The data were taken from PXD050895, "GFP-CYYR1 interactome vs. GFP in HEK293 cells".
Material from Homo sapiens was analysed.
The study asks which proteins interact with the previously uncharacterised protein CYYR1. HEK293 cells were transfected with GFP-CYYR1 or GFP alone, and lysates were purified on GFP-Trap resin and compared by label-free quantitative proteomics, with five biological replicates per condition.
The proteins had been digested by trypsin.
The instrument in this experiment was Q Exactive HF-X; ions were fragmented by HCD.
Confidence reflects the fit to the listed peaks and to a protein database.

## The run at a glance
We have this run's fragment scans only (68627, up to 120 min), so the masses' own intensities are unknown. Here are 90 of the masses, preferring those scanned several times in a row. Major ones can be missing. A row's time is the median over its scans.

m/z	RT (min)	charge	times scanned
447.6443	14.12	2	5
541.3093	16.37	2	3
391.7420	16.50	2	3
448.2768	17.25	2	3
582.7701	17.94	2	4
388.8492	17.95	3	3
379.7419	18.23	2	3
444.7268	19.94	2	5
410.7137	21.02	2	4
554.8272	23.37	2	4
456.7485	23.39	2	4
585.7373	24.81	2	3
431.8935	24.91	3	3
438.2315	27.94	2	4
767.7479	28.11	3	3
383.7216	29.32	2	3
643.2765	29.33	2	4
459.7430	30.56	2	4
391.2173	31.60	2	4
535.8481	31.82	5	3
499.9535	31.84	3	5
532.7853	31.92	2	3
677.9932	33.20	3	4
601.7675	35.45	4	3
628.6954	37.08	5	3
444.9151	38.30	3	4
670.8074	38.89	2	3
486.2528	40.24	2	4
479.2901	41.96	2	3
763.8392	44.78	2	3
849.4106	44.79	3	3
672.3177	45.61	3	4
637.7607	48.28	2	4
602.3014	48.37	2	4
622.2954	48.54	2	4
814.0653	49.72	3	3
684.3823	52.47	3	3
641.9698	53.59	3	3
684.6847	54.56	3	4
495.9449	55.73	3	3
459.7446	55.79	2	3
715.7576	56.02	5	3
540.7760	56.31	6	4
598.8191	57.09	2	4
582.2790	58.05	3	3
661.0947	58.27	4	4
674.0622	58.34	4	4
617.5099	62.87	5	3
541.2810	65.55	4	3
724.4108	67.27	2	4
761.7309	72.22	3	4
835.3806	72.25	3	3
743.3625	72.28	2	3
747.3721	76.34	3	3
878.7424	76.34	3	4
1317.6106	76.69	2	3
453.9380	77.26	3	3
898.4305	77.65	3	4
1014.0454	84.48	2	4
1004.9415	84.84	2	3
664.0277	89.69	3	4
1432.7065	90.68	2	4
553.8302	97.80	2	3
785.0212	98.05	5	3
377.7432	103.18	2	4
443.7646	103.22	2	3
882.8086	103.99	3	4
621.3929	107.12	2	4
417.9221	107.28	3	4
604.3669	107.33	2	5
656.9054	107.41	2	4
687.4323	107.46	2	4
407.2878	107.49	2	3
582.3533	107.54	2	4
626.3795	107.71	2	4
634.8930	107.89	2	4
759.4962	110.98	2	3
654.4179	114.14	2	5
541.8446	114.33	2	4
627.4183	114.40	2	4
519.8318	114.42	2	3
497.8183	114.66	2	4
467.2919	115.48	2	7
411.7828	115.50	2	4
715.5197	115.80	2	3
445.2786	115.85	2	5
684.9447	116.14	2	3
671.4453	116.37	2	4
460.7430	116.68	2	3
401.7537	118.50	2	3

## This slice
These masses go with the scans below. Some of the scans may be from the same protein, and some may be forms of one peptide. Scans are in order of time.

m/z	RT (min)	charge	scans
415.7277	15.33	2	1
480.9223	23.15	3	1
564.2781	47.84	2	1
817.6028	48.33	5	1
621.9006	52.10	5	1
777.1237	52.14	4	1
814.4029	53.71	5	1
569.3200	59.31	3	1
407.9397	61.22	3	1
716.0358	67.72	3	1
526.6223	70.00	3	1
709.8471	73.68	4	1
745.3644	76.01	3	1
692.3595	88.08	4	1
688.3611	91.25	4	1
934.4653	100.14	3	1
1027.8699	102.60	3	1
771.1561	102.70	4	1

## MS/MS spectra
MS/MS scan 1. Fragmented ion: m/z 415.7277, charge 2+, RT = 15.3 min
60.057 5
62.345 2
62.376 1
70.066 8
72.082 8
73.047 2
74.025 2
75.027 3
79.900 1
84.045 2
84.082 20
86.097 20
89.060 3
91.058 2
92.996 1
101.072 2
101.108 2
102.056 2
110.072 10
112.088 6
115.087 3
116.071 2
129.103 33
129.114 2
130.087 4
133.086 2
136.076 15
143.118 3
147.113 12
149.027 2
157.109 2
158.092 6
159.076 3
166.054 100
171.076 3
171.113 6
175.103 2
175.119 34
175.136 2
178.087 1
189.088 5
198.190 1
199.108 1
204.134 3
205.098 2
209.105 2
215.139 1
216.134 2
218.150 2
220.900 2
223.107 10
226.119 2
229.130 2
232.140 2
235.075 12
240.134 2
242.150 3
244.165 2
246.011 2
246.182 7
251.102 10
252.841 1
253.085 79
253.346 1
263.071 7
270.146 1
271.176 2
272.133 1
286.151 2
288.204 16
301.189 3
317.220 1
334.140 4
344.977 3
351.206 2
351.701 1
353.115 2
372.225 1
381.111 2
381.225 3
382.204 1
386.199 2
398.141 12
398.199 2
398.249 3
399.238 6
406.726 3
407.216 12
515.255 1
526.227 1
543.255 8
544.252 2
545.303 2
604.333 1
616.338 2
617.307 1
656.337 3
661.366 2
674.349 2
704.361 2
Peptide call: REGAEIR, 0.80
Protein: Glutaminase liver isoform, mitochondrial (GLS2, Q9UI32) (or a close relative), if the peptide is right
Explained peaks: 175.119 (y(1)), 86.097 (imm L/I), 288.204 (y(2)), 407.216 (parent-17^2), 543.255 (b(5)), 158.092 (y(1)-17), 399.238 (y(3)-18), 112.088 (imm R-17), 656.337 (b(6)), 406.726 (parent-18^2), 545.303 (y(5)), 674.349 (y(6)), 157.109 (y(1)-18), 84.045 (imm E-18), 129.114 (a(1)), 286.151 (b(2)), 102.056 (imm E), 271.176 (y(2)-17), 515.255 (a(5)), 526.227 (b(5)-17), 272.133 (b(5)^2)

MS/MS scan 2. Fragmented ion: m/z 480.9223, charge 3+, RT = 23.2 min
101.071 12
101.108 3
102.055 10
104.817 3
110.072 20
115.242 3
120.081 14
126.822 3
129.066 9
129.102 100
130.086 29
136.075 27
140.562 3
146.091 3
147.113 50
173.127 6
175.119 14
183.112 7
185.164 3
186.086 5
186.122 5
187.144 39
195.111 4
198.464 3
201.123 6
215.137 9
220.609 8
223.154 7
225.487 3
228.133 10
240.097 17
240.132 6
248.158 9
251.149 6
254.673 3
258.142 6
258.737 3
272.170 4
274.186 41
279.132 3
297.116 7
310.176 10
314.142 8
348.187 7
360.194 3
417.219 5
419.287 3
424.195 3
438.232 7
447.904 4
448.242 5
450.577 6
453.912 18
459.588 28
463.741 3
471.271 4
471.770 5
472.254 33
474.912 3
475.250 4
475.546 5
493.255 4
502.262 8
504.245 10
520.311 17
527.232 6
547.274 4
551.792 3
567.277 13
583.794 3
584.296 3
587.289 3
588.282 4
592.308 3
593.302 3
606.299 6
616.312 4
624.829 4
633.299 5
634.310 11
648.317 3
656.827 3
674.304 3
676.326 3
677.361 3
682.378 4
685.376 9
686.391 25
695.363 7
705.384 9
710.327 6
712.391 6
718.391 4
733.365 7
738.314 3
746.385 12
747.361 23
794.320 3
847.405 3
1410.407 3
Peptide call: M[+15.9949]LRESLKEYQK, 0.99
Protein: Nuclear pore complex protein Nup155 (NUP155, O75694)
Explained peaks: 129.102 (y(1)-18), 147.113 (y(1)), 130.086 (y(1)-17), 459.588 (parent-64^3), 136.075 (imm Y), 567.277 (y(4)), 746.385 (b(6)), 101.071 (imm Q), 102.055 (imm E), 504.245 (y(8)-17^2), 502.262 (b(8)^2), 438.232 (y(3)), 348.187 (y(5)^2), 695.363 (y(5)), 258.142 (y(2)-17), 448.242 (y(7)^2), 633.299 (b(5)), 417.219 (b(3)), 475.250 (parent-17^3), 493.255 (b(8)-18^2), 718.391 (a(6)), 677.361 (y(5)-18), 101.108 (imm K), 584.296 (b(9)^2 iso1), 474.912 (parent-18^3), 583.794 (b(9)^2)

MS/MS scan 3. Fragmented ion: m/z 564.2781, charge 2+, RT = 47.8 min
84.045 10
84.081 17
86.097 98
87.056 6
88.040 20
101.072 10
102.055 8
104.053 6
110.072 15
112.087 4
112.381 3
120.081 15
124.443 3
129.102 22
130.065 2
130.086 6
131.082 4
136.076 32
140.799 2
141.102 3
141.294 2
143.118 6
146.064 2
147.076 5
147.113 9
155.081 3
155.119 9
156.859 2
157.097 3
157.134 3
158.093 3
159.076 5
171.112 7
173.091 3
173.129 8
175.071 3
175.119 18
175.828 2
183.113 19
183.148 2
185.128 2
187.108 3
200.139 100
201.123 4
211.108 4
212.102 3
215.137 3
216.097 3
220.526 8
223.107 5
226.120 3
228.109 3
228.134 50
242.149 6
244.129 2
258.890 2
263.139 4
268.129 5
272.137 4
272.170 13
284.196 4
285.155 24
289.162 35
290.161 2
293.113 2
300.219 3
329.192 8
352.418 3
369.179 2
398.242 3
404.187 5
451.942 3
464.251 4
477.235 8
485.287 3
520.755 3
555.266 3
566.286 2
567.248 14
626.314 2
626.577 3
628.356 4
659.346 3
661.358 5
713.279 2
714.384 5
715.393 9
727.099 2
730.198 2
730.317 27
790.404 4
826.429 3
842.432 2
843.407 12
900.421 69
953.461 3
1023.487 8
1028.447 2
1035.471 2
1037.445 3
Peptide call: NLGLYYDNR, 0.99
Protein: Ubiquitin-protein ligase E3A (UBE3A, Q05086)
Explained peaks: 200.139 (a(2)), 86.097 (imm L/I), 900.421 (y(7)), 228.134 (b(2)), 289.162 (y(2)), 136.076 (imm Y), 730.317 (y(5)), 285.155 (b(3)), 88.040 (imm D), 175.119 (y(1)), 567.248 (y(4)), 843.407 (y(6)), 171.112 (int(LG)), 87.056 (a(1)), 143.118 (int(LG-28)), 268.129 (b(3)-17), 404.187 (y(3)), 211.108 (b(2)-17), 284.196 (int(LGL)), 112.087 (imm R-17), 272.137 (y(2)-17), 158.093 (y(1)-17), 398.242 (b(4)), 555.266 (parent-18^2)

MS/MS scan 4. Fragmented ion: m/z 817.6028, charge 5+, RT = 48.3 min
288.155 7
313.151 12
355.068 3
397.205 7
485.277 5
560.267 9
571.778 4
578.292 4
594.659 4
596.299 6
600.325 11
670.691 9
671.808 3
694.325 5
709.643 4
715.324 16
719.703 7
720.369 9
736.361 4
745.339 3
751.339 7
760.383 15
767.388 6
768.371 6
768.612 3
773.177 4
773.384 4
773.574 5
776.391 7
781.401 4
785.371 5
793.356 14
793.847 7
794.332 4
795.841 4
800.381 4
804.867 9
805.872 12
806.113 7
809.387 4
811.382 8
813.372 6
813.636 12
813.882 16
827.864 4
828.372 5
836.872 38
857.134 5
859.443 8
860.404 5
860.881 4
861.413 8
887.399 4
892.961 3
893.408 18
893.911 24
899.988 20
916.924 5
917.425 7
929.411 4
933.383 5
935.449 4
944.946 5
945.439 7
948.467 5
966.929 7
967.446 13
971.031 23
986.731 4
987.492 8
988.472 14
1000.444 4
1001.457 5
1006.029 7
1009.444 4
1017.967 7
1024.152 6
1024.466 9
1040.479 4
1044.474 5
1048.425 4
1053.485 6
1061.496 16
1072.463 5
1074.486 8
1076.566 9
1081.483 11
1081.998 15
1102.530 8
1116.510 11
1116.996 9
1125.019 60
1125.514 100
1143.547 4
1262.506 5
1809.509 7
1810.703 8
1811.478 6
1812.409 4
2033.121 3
Peptide call: AAPQSPSVPKKPGPPVLSSDPNM[+15.9949]LSNEEAGHHFEQM[+15.9949]LK, 0.60
Protein: Nuclear pore complex protein Nup155 (NUP155, O75694), if the peptide is right
Explained peaks: 1125.514 (y(9)-17), 836.872 (y(14)^2), 893.911 (y(15)^2 iso1), 971.031 (b(20)^2), 893.408 (y(15)^2), 715.324 (y(18)^3), 793.356 (y(13)^2), 313.151 (int(PQS)), 804.867 (y(14)-64^2), 720.369 (b(8)-18), 1076.566 (b(22)^2), 861.413 (y(15)-64^2), 966.929 (y(16)^2), 397.205 (y(6)-18^2), 288.155 (int(LSS)), 596.299 (int(PQSPSV)), 1072.463 (y(18)^2), 948.467 (y(7)), 828.372 (y(14)-17^2), 827.864 (y(14)-18^2), 1040.479 (y(18)-64^2), 571.778 (y(9)^2), 671.808 (y(11)^2)

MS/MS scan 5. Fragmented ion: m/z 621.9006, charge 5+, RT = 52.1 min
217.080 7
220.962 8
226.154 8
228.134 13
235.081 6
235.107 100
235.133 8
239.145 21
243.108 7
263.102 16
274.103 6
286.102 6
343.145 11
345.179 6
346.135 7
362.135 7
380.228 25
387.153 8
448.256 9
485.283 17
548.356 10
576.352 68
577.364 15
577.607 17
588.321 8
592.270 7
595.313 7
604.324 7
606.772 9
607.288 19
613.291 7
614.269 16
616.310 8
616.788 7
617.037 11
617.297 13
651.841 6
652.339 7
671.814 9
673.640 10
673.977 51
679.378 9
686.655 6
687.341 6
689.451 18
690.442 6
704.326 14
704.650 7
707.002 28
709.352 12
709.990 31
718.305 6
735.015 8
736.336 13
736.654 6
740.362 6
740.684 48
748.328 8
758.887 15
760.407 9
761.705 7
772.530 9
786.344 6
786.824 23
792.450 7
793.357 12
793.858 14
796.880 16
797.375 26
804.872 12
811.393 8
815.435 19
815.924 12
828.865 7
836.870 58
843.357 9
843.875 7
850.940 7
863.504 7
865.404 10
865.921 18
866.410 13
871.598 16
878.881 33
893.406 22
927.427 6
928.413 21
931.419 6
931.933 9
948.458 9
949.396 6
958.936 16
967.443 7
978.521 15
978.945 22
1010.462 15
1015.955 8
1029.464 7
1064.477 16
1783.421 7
Peptide call: KPGPPVLSSDPNMLSNEEAGHHFEQM[+15.9949]LK, 0.99
Protein: Nuclear pore complex protein Nup155 (NUP155, O75694)
Explained peaks: 576.352 (b(6)), 836.870 (y(14)^2), 709.990 (y(18)^3), 380.228 (b(4)), 893.406 (y(15)^2), 239.145 (b(5)^2), 607.288 (y(10)^2), 1064.477 (y(18)^2), 958.936 (y(16)^2), 978.521 (b(10)), 793.858 (y(13)^2 iso1), 736.336 (y(12)^2), 804.872 (y(14)-64^2), 793.357 (y(13)^2), 343.145 (int(PNM)), 548.356 (a(6)), 948.458 (y(7)), 448.256 (int(PGPPV)), 671.814 (y(11)^2), 387.153 (int(SSDP)), 748.328 (y(19)^3), 1015.955 (y(17)^2), 811.393 (y(6)), 226.154 (b(2)), 863.504 (b(9)), 595.313 (b(12)^2), 931.419 (y(7)-17)

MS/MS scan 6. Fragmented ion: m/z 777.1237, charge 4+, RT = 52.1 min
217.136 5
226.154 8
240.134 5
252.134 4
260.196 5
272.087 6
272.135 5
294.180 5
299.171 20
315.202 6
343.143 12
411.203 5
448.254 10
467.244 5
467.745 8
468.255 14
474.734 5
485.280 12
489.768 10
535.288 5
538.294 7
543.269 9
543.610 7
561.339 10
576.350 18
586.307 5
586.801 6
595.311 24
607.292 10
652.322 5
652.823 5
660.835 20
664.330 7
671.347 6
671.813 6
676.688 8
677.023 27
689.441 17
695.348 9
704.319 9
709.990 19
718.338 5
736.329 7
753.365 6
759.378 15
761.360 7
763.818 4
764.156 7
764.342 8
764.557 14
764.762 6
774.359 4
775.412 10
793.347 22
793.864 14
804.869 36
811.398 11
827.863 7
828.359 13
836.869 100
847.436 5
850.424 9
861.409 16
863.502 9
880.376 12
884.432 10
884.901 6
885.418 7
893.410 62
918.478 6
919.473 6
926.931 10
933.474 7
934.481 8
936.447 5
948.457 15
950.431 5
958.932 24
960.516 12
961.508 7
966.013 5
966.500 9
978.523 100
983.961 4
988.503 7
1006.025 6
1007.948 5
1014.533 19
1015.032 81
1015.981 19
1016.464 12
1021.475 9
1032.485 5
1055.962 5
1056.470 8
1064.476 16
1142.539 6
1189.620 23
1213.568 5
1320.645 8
Same neutral mass as scan 5, at another charge and at about the same time. Recurring here: scan 5's y(11)^2, y(12)^2, y(13)^2, y(14)^2, y(15)^2, y(16)^2, y(18)^2 and y(18)^3.
Peptide call: KPGPPVLSSDPNMLSNEEAGHHFEQM[+15.9949]LK, 0.99
Protein: Nuclear pore complex protein Nup155 (NUP155, O75694)
Explained peaks: 978.523 (b(10)), 836.869 (y(14)^2), 893.410 (y(15)^2), 804.869 (y(14)-64^2), 958.932 (y(16)^2), 595.311 (b(12)^2), 1189.620 (b(12)), 793.347 (y(13)^2), 660.835 (b(13)^2), 709.990 (y(18)^3), 576.350 (b(6)), 689.441 (b(7)), 861.409 (y(15)-64^2), 1064.476 (y(18)^2), 948.457 (y(7)), 828.359 (y(14)-17^2), 343.143 (int(PNM)), 960.516 (b(10)-18), 811.398 (y(6)), 926.931 (y(16)-64^2), 561.339 (int(PGPPVL)), 607.292 (y(10)^2), 489.768 (b(10)^2), 448.254 (int(PGPPV)), 863.502 (b(9)), 543.269 (y(8)^2), 226.154 (b(2)), 1056.470 (y(18)-17^2 iso1), 1320.645 (b(13)), 736.329 (y(12)^2), 761.360 (y(13)-64^2), 664.330 (y(5)), 538.294 (b(11)^2), 827.863 (y(14)-18^2), 961.508 (b(10)-17), 884.901 (y(15)-17^2), 586.801 (b(12)-17^2), 671.813 (y(11)^2), 1142.539 (y(9)), 652.823 (b(13)-17^2 iso1), 586.307 (b(12)-18^2), 1055.962 (y(18)-17^2), 535.288 (y(4)), 1032.485 (y(18)-64^2), 1213.568 (y(10)), 260.196 (y(2)), 950.431 (y(16)-17^2), 294.180 (int(PPV)), 652.322 (b(13)-17^2), 474.734 (y(7)^2), 252.134 (int(PGP))

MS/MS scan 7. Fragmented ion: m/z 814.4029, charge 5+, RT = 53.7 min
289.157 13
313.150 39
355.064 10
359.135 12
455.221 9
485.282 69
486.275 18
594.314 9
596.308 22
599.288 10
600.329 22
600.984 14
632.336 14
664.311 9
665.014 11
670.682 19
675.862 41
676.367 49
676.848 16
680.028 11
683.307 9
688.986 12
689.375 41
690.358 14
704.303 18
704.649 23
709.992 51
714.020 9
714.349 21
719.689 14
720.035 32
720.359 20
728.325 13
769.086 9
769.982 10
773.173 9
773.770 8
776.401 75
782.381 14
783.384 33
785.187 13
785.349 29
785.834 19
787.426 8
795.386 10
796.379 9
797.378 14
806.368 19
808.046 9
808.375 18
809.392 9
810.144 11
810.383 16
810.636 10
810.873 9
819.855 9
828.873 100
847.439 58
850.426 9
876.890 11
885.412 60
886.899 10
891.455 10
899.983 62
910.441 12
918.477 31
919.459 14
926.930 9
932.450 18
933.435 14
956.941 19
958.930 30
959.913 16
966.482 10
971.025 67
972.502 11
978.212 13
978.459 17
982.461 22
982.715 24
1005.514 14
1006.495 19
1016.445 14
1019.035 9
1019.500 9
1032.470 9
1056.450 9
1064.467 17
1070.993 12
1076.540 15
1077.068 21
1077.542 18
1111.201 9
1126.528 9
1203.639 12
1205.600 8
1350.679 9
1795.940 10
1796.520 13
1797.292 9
Compared with scan 5, the neutral mass is about 962.51 Da heavier. Recurring here: that scan's y(16)^2, y(18)^2 and y(18)^3.
Peptide call: AAPQSPSVPKKPGPPVLSSDPNM[+15.9949]LSNEEAGHHFEQMLK, 0.90
Protein: Nuclear pore complex protein Nup155 (NUP155, O75694)
Explained peaks: 828.873 (y(14)^2), 971.025 (b(20)^2), 885.412 (y(15)^2), 709.992 (y(18)^3), 313.150 (int(PQS)), 958.930 (y(16)^2), 785.349 (y(13)^2), 720.359 (b(8)-18), 806.368 (y(21)^3), 932.450 (y(7)), 1064.467 (y(18)^2), 728.325 (y(12)^2), 359.135 (int(PNM[+15.9949])), 680.028 (b(21)^3), 876.890 (y(15)-17^2), 599.288 (y(10)^2), 795.386 (y(6)), 819.855 (y(14)-18^2), 455.221 (b(5)), 926.930 (y(16)-64^2), 1032.470 (y(18)-64^2), 1126.528 (y(9))

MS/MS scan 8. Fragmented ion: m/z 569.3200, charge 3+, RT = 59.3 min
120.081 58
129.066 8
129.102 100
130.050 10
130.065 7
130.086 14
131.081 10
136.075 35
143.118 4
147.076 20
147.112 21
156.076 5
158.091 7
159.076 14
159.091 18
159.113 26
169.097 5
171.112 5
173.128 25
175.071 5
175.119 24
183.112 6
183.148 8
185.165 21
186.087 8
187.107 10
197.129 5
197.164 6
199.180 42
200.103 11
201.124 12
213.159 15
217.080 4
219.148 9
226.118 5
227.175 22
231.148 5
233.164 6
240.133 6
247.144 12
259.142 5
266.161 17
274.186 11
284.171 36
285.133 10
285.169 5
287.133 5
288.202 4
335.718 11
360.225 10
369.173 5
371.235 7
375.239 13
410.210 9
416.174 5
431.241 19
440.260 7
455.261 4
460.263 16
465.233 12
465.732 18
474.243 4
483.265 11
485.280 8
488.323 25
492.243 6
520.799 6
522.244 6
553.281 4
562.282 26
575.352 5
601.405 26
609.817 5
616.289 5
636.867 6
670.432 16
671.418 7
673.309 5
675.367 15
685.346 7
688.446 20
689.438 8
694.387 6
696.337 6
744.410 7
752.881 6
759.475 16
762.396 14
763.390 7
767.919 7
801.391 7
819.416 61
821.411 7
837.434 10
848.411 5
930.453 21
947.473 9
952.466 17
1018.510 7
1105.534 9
Peptide call: KFVLLSAQGSLMFHK, 0.99
Protein: Nuclear pore complex protein Nup155 (NUP155, O75694)
Explained peaks: 129.102 (y(1)-18), 819.416 (y(7)), 120.081 (imm F), 284.171 (y(2)), 562.282 (y(4)), 601.405 (b(5)), 488.323 (b(4)), 930.453 (y(8)-17), 147.112 (y(1)), 688.446 (b(6)), 431.241 (y(3)), 465.732 (y(8)-17^2), 266.161 (y(2)-18), 670.432 (b(6)-18), 759.475 (b(7)), 675.367 (y(5)), 762.396 (y(6)), 130.086 (y(1)-17), 375.239 (b(3)), 465.233 (y(8)-18^2), 335.718 (b(6)-18^2), 360.225 (int(FVL)), 1105.534 (y(10)), 410.210 (y(7)^2), 947.473 (y(8)), 671.418 (b(6)-17), 1018.510 (y(9)), 371.235 (b(7)-18^2), 259.142 (b(2)-17), 416.174 (int(MFH)), 609.817 (y(11)^2), 287.133 (int(SAQ)), 474.243 (y(8)^2), 553.281 (y(10)^2)

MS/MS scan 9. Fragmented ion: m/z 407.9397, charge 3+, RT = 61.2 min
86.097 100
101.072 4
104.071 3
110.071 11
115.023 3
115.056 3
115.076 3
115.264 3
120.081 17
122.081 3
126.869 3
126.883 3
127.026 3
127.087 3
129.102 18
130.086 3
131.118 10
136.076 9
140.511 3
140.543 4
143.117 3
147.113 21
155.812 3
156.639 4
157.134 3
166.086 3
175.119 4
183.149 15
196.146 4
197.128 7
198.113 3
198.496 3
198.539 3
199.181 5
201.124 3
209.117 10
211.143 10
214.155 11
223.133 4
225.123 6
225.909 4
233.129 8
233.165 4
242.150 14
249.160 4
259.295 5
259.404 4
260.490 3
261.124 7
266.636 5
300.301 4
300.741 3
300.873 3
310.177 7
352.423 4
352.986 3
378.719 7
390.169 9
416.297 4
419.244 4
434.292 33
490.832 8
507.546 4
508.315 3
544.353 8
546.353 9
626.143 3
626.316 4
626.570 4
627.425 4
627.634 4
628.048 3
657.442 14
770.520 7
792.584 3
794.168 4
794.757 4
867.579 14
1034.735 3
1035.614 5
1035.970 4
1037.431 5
Peptide call: IQLPIIQLRK, 0.99
Protein: Inhibitor of nuclear factor kappa-B kinase subunit alpha (CHUK, O15111)
Explained peaks: 86.097 (imm L/I), 434.292 (y(7)^2), 147.113 (y(1)), 129.102 (y(1)-18), 183.149 (int(LP-28)), 657.442 (y(5)), 242.150 (b(2)), 867.579 (y(7)), 214.155 (a(2)), 211.143 (int(LP)), 546.353 (y(9)-17^2), 490.832 (y(8)^2), 544.353 (y(4)), 770.520 (y(6)), 225.123 (b(2)-17), 416.297 (y(3)), 101.072 (imm Q), 130.086 (y(1)-17)

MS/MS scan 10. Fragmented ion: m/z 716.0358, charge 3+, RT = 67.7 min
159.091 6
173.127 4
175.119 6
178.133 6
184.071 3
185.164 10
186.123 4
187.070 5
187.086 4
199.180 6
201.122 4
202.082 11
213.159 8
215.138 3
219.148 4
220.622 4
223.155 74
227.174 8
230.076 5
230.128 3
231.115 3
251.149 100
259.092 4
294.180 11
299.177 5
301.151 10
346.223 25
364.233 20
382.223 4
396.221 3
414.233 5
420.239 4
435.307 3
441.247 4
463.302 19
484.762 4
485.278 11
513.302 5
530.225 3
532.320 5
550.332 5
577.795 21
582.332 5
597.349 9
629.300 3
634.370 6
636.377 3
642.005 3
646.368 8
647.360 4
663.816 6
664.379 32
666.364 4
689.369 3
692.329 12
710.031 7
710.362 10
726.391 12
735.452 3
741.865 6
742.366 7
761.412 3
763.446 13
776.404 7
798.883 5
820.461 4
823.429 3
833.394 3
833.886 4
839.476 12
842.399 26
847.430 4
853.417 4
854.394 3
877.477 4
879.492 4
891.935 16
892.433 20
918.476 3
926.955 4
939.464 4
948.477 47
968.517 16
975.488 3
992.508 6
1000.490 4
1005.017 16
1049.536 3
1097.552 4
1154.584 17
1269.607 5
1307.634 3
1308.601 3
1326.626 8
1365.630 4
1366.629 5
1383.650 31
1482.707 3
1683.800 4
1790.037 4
Peptide call: HLLVSNVGGDGEEIERFFK, 0.99
Protein: Nuclear pore complex protein Nup155 (NUP155, O75694)
Explained peaks: 251.149 (b(2)), 223.155 (a(2)), 948.477 (y(17)^2), 664.379 (b(6)), 1383.650 (y(12)), 842.399 (y(15)^2), 346.223 (b(3)-18), 577.795 (y(9)^2), 364.233 (b(3)), 892.433 (y(16)^2 iso1), 463.302 (b(4)), 1154.584 (y(9)), 968.517 (y(7)), 891.935 (y(16)^2), 1005.017 (y(18)^2), 763.446 (b(7)), 692.329 (y(12)^2), 726.391 (y(5)), 839.476 (y(6)), 294.180 (y(2)), 202.082 (int(SN)), 185.164 (int(LV-28)), 710.362 (parent-17^3), 301.151 (int(VSN)), 597.349 (y(4)), 1326.626 (y(11)), 227.174 (int(LL)), 646.368 (b(6)-18), 213.159 (int(LV)), 742.366 (y(13)^2 iso1), 710.031 (parent-18^3), 663.816 (y(11)^2), 992.508 (b(10)), 741.865 (y(13)^2), 199.180 (int(LL-28)), 1269.607 (y(10)), 532.320 (b(5)-18), 798.883 (y(14)^2), 230.076 (int(GGD)), 414.233 (int(LVSN)), 299.177 (y(4)^2), 550.332 (b(5)), 1366.629 (y(12)-17), 187.070 (int(GE)), 484.762 (y(7)^2), 853.417 (b(16)^2), 926.955 (b(17)^2), 1683.800 (y(15)), 1365.630 (y(12)-18), 420.239 (y(6)^2), 1097.552 (y(8)), 382.223 (b(7)^2), 939.464 (y(17)-18^2), 820.461 (b(8)), 1000.490 (b(18)^2), 833.886 (y(15)-17^2), 259.092 (int(EE)), 877.477 (b(9)), 441.247 (y(3)), 833.394 (y(15)-18^2), 435.307 (a(4)), 1308.601 (y(11)-18), 975.488 (b(10)-17), 636.377 (a(6)), 1049.536 (b(11)), 1482.707 (y(13)), 1307.634 (b(13)), 735.452 (a(7)), 184.071 (int(SN-18))

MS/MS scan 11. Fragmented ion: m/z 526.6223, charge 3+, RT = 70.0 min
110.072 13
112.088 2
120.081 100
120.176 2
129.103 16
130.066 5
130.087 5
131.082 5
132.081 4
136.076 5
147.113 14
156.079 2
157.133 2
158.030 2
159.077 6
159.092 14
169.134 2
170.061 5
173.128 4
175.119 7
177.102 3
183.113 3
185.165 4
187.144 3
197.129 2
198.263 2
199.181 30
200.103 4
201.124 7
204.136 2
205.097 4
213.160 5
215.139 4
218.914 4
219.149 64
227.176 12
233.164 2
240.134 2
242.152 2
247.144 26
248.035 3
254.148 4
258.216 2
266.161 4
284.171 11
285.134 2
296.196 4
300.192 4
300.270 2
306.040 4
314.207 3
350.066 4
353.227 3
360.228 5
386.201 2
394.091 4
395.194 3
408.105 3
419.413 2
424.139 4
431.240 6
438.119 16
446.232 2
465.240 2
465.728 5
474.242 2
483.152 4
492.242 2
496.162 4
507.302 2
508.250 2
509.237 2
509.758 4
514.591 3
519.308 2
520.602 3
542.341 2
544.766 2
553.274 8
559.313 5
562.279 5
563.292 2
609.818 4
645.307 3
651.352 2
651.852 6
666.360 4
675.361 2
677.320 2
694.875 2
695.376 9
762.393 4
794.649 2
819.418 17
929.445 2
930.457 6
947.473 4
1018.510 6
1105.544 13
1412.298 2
Against scan 8, this peptide measures about 128.09 Da lighter. Recurring here: that scan's y(6), y(7), y(8), y(8)^2, y(9), y(10), y(10)^2 and y(11)^2. Moved by the same mass: that scan's b(3) to 247.144 (b(2) here), b(4) to 360.228 (b(3) here).
Peptide call: FVLLSAQGSLMFHK, 0.99
Protein: Nuclear pore complex protein Nup155 (NUP155, O75694)
Explained peaks: 120.081 (imm F), 219.149 (a(2)), 199.181 (int(LL-28)), 247.144 (b(2)), 819.418 (y(7)), 129.103 (y(1)-18), 147.113 (y(1)), 1105.544 (y(10)), 110.072 (imm H), 227.176 (int(LL)), 284.171 (y(2)), 553.274 (y(10)^2), 201.124 (int(LS)), 431.240 (y(3)), 159.077 (int(SA)), 930.457 (y(8)-17), 1018.510 (y(9)), 130.087 (y(1)-17), 360.228 (b(3)), 465.728 (y(8)-17^2), 131.082 (int(SA-28)), 562.279 (y(4)), 213.160 (int(VL)), 947.473 (y(8)), 762.393 (y(6)), 266.161 (y(2)-18), 296.196 (int(LLS-18)), 666.360 (y(12)^2), 173.128 (int(LS-28)), 185.165 (int(VL-28)), 509.758 (y(9)^2), 200.103 (int(AQ)), 609.818 (y(11)^2), 314.207 (int(LLS)), 183.113 (int(LS-18)), 285.134 (int(FH)), 465.240 (y(8)-18^2), 474.242 (y(8)^2), 544.766 (y(10)-17^2), 386.201 (int(QGSL)), 675.361 (y(5))

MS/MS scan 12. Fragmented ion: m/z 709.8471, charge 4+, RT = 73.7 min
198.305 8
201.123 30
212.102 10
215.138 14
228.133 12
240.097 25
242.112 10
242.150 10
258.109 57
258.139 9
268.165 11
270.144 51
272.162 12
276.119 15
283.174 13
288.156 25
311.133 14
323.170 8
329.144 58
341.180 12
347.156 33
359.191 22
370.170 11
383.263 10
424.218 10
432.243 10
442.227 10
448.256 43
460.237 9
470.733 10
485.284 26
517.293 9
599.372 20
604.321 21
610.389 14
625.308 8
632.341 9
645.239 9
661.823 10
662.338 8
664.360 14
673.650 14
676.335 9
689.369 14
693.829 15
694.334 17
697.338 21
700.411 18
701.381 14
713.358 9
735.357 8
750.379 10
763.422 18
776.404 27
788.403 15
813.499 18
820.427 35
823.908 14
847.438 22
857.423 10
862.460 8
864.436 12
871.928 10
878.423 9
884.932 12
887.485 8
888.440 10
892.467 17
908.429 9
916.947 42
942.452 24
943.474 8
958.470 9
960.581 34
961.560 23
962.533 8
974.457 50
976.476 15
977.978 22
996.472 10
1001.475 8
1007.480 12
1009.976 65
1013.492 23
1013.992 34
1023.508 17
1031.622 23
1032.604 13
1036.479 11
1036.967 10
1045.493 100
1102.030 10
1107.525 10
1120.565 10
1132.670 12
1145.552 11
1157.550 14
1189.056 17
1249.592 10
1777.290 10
Peptide call: SSTAISSIAADGEFLHELEEKM[+15.9949]EVAR, 0.99
Protein: Nuclear pore complex protein Nup155 (NUP155, O75694)
Explained peaks: 1045.493 (y(18)^2), 1009.976 (y(17)^2), 329.144 (b(4)-18), 258.109 (b(3)-18), 270.144 (int(ISS-18)), 974.457 (y(16)^2), 916.947 (y(15)^2), 1013.992 (y(18)-64^2 iso1), 347.156 (b(4)), 288.156 (int(ISS)), 942.452 (y(16)-64^2), 1013.492 (y(18)-64^2), 977.978 (y(17)-64^2), 359.191 (int(AISS)), 697.338 (y(18)^3), 694.334 (y(11)^2 iso1), 1189.056 (y(21)^2), 693.829 (y(11)^2), 276.119 (b(3)), 673.650 (y(17)^3), 823.908 (y(13)^2), 272.162 (int(AIS)), 1007.480 (y(8)), 1145.552 (y(20)^2), 1036.479 (y(18)-18^2), 888.440 (y(14)^2), 1102.030 (y(19)^2), 1036.967 (y(18)-17^2), 442.227 (b(5)-18), 432.243 (a(5)), 1120.565 (y(9)), 750.379 (y(12)^2), 1249.592 (y(10)), 908.429 (y(15)-17^2), 878.423 (y(7)), 460.237 (b(5)), 625.308 (y(10)^2), 1001.475 (y(17)-17^2)
Probable second peptide in the scan: RQAFTPSSTMMEVFLQEK (3+), giving 517.293 (y(4)), 604.321 (b(5)), 664.360 (y(5)), 788.403 (b(7)), 976.476 (b(9)), 1107.525 (b(10))

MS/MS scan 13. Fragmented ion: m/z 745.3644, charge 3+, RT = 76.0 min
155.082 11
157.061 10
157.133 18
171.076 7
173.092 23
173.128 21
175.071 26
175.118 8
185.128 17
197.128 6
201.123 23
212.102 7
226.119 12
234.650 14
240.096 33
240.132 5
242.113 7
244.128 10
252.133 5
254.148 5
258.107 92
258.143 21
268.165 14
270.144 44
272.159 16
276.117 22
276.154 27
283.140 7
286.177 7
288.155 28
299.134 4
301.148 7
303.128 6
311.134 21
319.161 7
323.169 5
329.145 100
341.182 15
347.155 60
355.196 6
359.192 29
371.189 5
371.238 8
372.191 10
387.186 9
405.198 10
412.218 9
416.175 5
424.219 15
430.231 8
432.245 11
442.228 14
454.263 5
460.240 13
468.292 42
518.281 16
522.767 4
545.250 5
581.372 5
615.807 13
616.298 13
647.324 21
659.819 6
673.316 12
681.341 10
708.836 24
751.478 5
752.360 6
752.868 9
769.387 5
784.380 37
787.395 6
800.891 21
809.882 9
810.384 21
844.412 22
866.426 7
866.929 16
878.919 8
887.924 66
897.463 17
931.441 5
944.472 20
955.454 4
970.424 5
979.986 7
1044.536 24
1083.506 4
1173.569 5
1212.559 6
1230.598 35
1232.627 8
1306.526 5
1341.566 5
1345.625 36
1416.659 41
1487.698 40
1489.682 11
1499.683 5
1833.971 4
Relative to scan 12, the neutral mass is about 602.29 Da lighter. The peaks in common include that scan's b(3), b(4) and b(5). Moved by the same mass, divided by the ion's charge: scan 12's y(8) to 405.198 (y(3) here), y(9) to 518.281 (y(4) here), y(13)^2 to 522.767 (y(8)^2 here), y(15)^2 to 615.807 (y(10)^2 here), y(16)^2 to 673.316 (y(11)^2 here).
Peptide call: SSTAISSIAADGEFLHELEEK, 0.99
Protein: Nuclear pore complex protein Nup155 (NUP155, O75694)
Explained peaks: 329.145 (b(4)-18), 258.107 (b(3)-18), 887.924 (y(16)^2), 347.155 (b(4)), 270.144 (int(ISS-18)), 1416.659 (y(12)), 1487.698 (y(13)), 784.380 (y(6)), 1345.625 (y(11)), 1230.598 (y(10)), 359.192 (int(AISS)), 288.155 (int(ISS)), 276.154 (y(2)), 175.071 (b(2)), 708.836 (y(12)^2), 1044.536 (y(8)), 201.123 (int(IS)), 173.092 (int(TA)), 276.117 (b(3)), 844.412 (y(15)^2), 647.324 (y(5)), 800.891 (y(14)^2), 173.128 (int(IS-28)), 258.143 (y(2)-18), 944.472 (y(17)^2), 157.133 (int(AI-28)), 897.463 (y(7)), 185.128 (int(AI)), 518.281 (y(4)), 272.159 (int(AIS)), 442.228 (b(5)-18), 268.165 (int(TAI-18)), 615.807 (y(10)^2), 616.298 (b(7)-18), 460.240 (b(5)), 673.316 (y(11)^2), 155.082 (int(TA-18)), 432.245 (a(5)), 157.061 (b(2)-18), 405.198 (y(3)), 387.186 (y(3)-18), 878.919 (y(16)-18^2), 319.161 (a(4)), 286.177 (int(TAI)), 1173.569 (y(9)), 254.148 (int(AIS-18)), 522.767 (y(8)^2)

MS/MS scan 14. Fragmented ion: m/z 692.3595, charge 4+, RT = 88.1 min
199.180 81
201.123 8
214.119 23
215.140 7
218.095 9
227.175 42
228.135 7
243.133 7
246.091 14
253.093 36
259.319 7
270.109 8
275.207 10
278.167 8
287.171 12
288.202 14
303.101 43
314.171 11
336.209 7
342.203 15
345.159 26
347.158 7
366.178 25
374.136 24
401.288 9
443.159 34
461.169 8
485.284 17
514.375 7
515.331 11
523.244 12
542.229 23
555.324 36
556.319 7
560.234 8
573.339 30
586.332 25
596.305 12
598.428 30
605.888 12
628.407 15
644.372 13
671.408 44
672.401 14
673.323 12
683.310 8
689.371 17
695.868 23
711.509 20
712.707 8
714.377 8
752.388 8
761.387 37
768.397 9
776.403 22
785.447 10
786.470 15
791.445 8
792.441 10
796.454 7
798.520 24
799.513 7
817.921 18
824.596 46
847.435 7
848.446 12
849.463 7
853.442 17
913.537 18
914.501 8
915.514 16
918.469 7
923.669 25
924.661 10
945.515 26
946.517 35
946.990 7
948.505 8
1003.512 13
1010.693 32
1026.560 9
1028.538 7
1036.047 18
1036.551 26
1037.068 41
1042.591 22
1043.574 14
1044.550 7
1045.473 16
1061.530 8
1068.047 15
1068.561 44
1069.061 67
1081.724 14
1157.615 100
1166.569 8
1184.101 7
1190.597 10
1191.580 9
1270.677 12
Peptide call: DHIIDDALVRLEMIAM[+15.9949]ENPADLKK, 0.90
Protein: Ubiquitin-protein ligase E3A (UBE3A, Q05086)
Explained peaks: 671.408 (y(6)), 1068.561 (y(10)-64), 761.387 (b(13)^2), 253.093 (b(2)), 366.178 (b(3)), 695.868 (b(12)^2), 817.921 (b(14)^2), 853.442 (b(15)^2), 275.207 (y(2)), 785.447 (y(7)), 914.501 (y(8)), 752.388 (b(13)-18^2), 1061.530 (y(9)), 918.469 (b(16)-17^2), 336.209 (y(6)^2)
Probable second peptide in the scan: IIDEDGLLNLIR (2+), giving 227.175 (b(2)), 288.202 (y(2)), 342.203 (b(3)), 401.288 (y(3)), 515.331 (y(4)), 798.520 (y(7)), 1042.591 (y(9)), 1157.615 (y(10))

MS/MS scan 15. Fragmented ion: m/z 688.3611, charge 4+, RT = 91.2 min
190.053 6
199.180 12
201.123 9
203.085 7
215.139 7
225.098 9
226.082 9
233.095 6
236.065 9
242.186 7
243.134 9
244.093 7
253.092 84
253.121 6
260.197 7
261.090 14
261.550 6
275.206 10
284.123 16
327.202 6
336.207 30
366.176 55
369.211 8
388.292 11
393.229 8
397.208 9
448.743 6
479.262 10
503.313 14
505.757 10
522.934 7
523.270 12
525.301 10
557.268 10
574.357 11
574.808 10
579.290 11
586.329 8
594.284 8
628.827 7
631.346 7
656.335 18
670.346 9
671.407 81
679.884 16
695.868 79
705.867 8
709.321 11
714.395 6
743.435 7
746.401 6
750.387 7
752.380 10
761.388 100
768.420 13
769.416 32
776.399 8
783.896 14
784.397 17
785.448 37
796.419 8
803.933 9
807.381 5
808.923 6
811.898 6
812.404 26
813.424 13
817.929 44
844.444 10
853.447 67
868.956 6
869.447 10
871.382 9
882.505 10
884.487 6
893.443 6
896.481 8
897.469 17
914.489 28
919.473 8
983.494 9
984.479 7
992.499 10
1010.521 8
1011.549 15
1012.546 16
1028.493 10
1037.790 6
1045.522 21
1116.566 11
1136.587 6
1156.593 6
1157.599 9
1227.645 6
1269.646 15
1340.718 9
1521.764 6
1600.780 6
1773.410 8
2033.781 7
Against scan 14, this peptide measures about 15.99 Da lighter. Recurring here: scan 14's b(13)^2, b(14)^2, b(15)^2, y(2), y(6), y(6)^2, y(7) and y(8). Shifted by that mass: scan 14's y(9) to 1045.522.
Peptide call: DHIIDDALVRLEMIAMENPADLKK, 0.99
Protein: Ubiquitin-protein ligase E3A (UBE3A, Q05086)
Explained peaks: 761.388 (b(13)^2), 253.092 (b(2)), 671.407 (y(6)), 695.868 (b(12)^2), 853.447 (b(15)^2), 366.176 (b(3)), 817.929 (b(14)^2), 785.448 (y(7)), 336.207 (y(6)^2), 914.489 (y(8)), 1045.522 (y(9)), 897.469 (y(8)-17), 1012.546 (y(18)-18^2), 284.123 (int(PAD)), 261.090 (int(EM)), 503.313 (y(4)), 768.420 (y(7)-17), 523.270 (y(9)^2), 388.292 (y(3)), 1116.566 (y(10)), 574.357 (y(5)), 709.321 (b(6)), 752.380 (b(13)-18^2), 1028.493 (y(9)-17), 525.301 (int(PADLK)), 479.262 (b(4)), 992.499 (b(9)), 275.206 (y(2)), 844.444 (b(15)-18^2), 574.808 (b(10)^2), 243.134 (int(LE)), 983.494 (b(17)^2), 397.208 (int(PADL)), 226.082 (int(EN-18)), 225.098 (a(2)), 393.229 (y(7)^2), 594.284 (b(5)), 896.481 (y(8)-18), 631.346 (b(11)^2), 203.085 (int(AM)), 242.186 (int(LK)), 215.139 (int(LE-28)), 244.093 (int(EN)), 893.443 (b(8)), 808.923 (b(14)-18^2), 233.095 (int(EM-28)), 448.743 (y(8)-18^2), 1136.587 (y(20)^2), 1521.764 (b(13)), 327.202 (y(6)-18^2)
Probable second peptide in the scan: LGRDDVLLELGPSIEEDCQKYILK (4+), giving 260.197 (y(2)), 557.268 (b(5)), 656.335 (b(6)), 769.416 (b(7)), 882.505 (b(8)), 1011.549 (b(9))

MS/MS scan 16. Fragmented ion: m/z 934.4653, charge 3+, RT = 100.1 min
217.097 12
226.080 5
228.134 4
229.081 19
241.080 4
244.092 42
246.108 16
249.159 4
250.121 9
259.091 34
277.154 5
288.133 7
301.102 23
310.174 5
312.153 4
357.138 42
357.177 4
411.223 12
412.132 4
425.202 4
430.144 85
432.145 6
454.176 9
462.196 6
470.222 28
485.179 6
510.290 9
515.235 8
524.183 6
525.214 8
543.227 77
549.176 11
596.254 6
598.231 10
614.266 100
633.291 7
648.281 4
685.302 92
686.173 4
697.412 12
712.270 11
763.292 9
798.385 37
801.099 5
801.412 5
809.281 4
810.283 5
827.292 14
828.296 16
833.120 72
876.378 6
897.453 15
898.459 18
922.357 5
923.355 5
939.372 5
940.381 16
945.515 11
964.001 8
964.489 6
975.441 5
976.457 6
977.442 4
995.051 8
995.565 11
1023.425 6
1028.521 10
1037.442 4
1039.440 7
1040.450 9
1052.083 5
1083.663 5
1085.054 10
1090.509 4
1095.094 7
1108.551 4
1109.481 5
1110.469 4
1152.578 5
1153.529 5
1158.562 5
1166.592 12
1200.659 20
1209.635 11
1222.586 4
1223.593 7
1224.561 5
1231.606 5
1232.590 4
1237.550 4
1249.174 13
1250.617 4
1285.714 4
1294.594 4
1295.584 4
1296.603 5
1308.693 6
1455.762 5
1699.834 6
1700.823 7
Peptide call: [+42.0106]-ADQLYLENIDEFVTDQNKIVTYK, 0.99
Protein: DNA polymerase delta subunit 3 (POLD3, Q15054)
Explained peaks: 357.138 (b(3)), 470.222 (b(4)), 229.081 (b(2)), 898.459 (y(15)-17^2), 1166.592 (y(19)^2), 411.223 (y(3)), 1209.635 (y(10)), 1085.054 (y(18)^2), 1028.521 (y(17)^2), 510.290 (y(4)), 964.001 (y(16)^2), 1700.823 (y(14) iso1), 633.291 (b(5)), 1308.693 (y(11)), 1699.834 (y(14)), 310.174 (y(2)), 1455.762 (y(12))

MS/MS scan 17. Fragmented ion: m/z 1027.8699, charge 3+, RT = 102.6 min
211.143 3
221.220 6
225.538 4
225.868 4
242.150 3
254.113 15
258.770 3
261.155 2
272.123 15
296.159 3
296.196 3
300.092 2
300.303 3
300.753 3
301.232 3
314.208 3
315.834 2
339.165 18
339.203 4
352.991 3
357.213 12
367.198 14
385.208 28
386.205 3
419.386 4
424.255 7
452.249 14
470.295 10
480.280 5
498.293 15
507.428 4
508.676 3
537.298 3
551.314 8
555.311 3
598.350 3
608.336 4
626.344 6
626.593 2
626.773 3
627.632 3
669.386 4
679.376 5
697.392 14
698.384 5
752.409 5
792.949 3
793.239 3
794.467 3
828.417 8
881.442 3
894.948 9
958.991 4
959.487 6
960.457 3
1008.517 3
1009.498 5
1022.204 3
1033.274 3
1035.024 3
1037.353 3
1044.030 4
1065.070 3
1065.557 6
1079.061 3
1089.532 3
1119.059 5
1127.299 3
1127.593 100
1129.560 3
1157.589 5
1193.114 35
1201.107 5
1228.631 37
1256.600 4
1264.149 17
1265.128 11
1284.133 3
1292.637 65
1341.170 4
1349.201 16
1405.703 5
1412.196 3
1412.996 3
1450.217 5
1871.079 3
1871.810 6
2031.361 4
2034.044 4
Peptide call: PSSLLGAAMPASTSAAALQEALENAGRLIDR, 0.90
Protein: Nuclear pore complex protein Nup155 (NUP155, O75694)
Explained peaks: 1127.593 (y(22)^2), 1292.637 (y(26)^2), 1228.631 (y(24)^2), 1193.114 (y(23)^2), 385.208 (b(4)), 1264.149 (y(25)^2), 1349.201 (y(27)^2), 272.123 (b(3)), 498.293 (b(5)), 254.113 (b(3)-18), 367.198 (b(4)-18), 697.392 (b(8)), 357.213 (a(4)), 470.295 (a(5)), 828.417 (b(9)), 1065.557 (b(12)-18), 626.344 (b(7)), 679.376 (b(8)-18), 480.280 (b(5)-18), 1119.059 (y(22)-17^2), 608.336 (b(7)-18), 296.196 (int(SLL-18)), 242.150 (int(LQ)), 1079.061 (y(21)^2), 1022.204 (parent-17^3), 314.208 (int(SLL)), 537.298 (b(6)-18), 1035.024 (y(20)-17^2), 555.311 (b(6)), 1284.133 (y(26)-17^2), 386.205 (y(3)-17)

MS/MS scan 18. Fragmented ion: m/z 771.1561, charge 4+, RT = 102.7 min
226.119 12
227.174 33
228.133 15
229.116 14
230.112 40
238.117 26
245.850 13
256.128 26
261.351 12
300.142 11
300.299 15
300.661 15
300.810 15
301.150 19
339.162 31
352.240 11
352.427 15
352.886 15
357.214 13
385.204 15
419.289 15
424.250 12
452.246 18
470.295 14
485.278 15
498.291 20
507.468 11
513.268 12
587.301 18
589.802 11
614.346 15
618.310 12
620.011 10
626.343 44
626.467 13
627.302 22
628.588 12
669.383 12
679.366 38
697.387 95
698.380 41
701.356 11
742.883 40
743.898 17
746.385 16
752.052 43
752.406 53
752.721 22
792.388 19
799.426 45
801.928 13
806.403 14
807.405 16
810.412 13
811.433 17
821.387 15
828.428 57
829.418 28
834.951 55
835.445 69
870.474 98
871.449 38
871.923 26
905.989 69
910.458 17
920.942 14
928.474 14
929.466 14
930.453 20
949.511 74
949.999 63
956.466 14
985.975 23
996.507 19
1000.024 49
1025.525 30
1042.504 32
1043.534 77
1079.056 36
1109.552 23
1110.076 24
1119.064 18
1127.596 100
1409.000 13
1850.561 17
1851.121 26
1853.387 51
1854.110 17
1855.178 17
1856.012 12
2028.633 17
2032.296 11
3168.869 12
The same neutral mass as scan 17, at another charge and at about the same time. Shared peaks include that scan's b(4), b(5), b(7), b(8), b(9), y(21)^2 and y(22)^2.
Peptide call: PSSLLGAAMPASTSAAALQEALENAGRLIDR, 0.99
Protein: Nuclear pore complex protein Nup155 (NUP155, O75694)
Explained peaks: 1127.596 (y(22)^2), 870.474 (y(16)^2), 697.387 (b(8)), 1043.534 (y(20)^2), 949.511 (y(18)^2), 835.445 (y(15)^2 iso1), 905.989 (y(17)^2), 828.428 (b(9)), 834.951 (y(15)^2), 1000.024 (y(19)^2), 799.426 (y(14)^2), 626.343 (b(7)), 752.052 (y(22)^3), 742.883 (y(13)^2), 230.112 (int(SAA)), 679.366 (b(8)-18), 1079.056 (y(21)^2), 227.174 (int(LL)), 1025.525 (y(9)-18), 256.128 (int(PAS)), 238.117 (int(PAS-18)), 498.291 (b(5)), 996.507 (b(11)), 301.150 (int(SAAA)), 1119.064 (y(22)-17^2), 614.346 (y(11)^2), 385.204 (b(4)), 470.295 (a(5)), 229.116 (int(ID)), 810.412 (b(9)-18), 513.268 (y(9)-18^2)

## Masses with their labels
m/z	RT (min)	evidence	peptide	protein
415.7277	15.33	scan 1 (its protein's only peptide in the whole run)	REGAEIR (uncertain)	GLS2 (or a close relative), if the peptide is right (rests on one peptide)
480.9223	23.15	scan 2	M[+15.9949]LRESLKEYQK	NUP155
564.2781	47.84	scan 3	NLGLYYDNR	UBE3A
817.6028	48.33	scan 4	AAPQSPSVPKKPGPPVLSSDPNM[+15.9949]LSNEEAGHHFEQM[+15.9949]LK (uncertain)	NUP155, if the peptide is right
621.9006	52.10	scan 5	KPGPPVLSSDPNMLSNEEAGHHFEQM[+15.9949]LK	NUP155
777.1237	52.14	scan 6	KPGPPVLSSDPNMLSNEEAGHHFEQM[+15.9949]LK	NUP155
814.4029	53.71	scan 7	AAPQSPSVPKKPGPPVLSSDPNM[+15.9949]LSNEEAGHHFEQMLK	NUP155
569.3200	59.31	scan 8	KFVLLSAQGSLMFHK	NUP155
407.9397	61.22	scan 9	IQLPIIQLRK	CHUK
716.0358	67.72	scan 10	HLLVSNVGGDGEEIERFFK	NUP155
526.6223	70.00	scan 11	FVLLSAQGSLMFHK	NUP155
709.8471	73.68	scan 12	SSTAISSIAADGEFLHELEEKM[+15.9949]EVAR	NUP155
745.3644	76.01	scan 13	SSTAISSIAADGEFLHELEEK	NUP155
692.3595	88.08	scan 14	DHIIDDALVRLEMIAM[+15.9949]ENPADLKK	UBE3A
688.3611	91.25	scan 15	DHIIDDALVRLEMIAMENPADLKK	UBE3A
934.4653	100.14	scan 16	[+42.0106]-ADQLYLENIDEFVTDQNKIVTYK	POLD3
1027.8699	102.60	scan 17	PSSLLGAAMPASTSAAALQEALENAGRLIDR	NUP155
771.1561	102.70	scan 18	PSSLLGAAMPASTSAAALQEALENAGRLIDR	NUP155

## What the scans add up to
- Scans 2, 5, 6, 7, 8, 10, 11, 12, 13, 17 and 18: 9 peptides of Nuclear pore complex protein Nup155 (NUP155, O75694). These scans cover residues 2-32, 499-513, 522-540, 896-906, 988-1025 and 1127-1152 of its 1391 residues. Scan 4 may belong here too.
- Scans 3, 14 and 15: 2 peptides of Ubiquitin-protein ligase E3A (UBE3A, Q05086). These scans cover residues 490-498 and 530-553 of its 875 residues.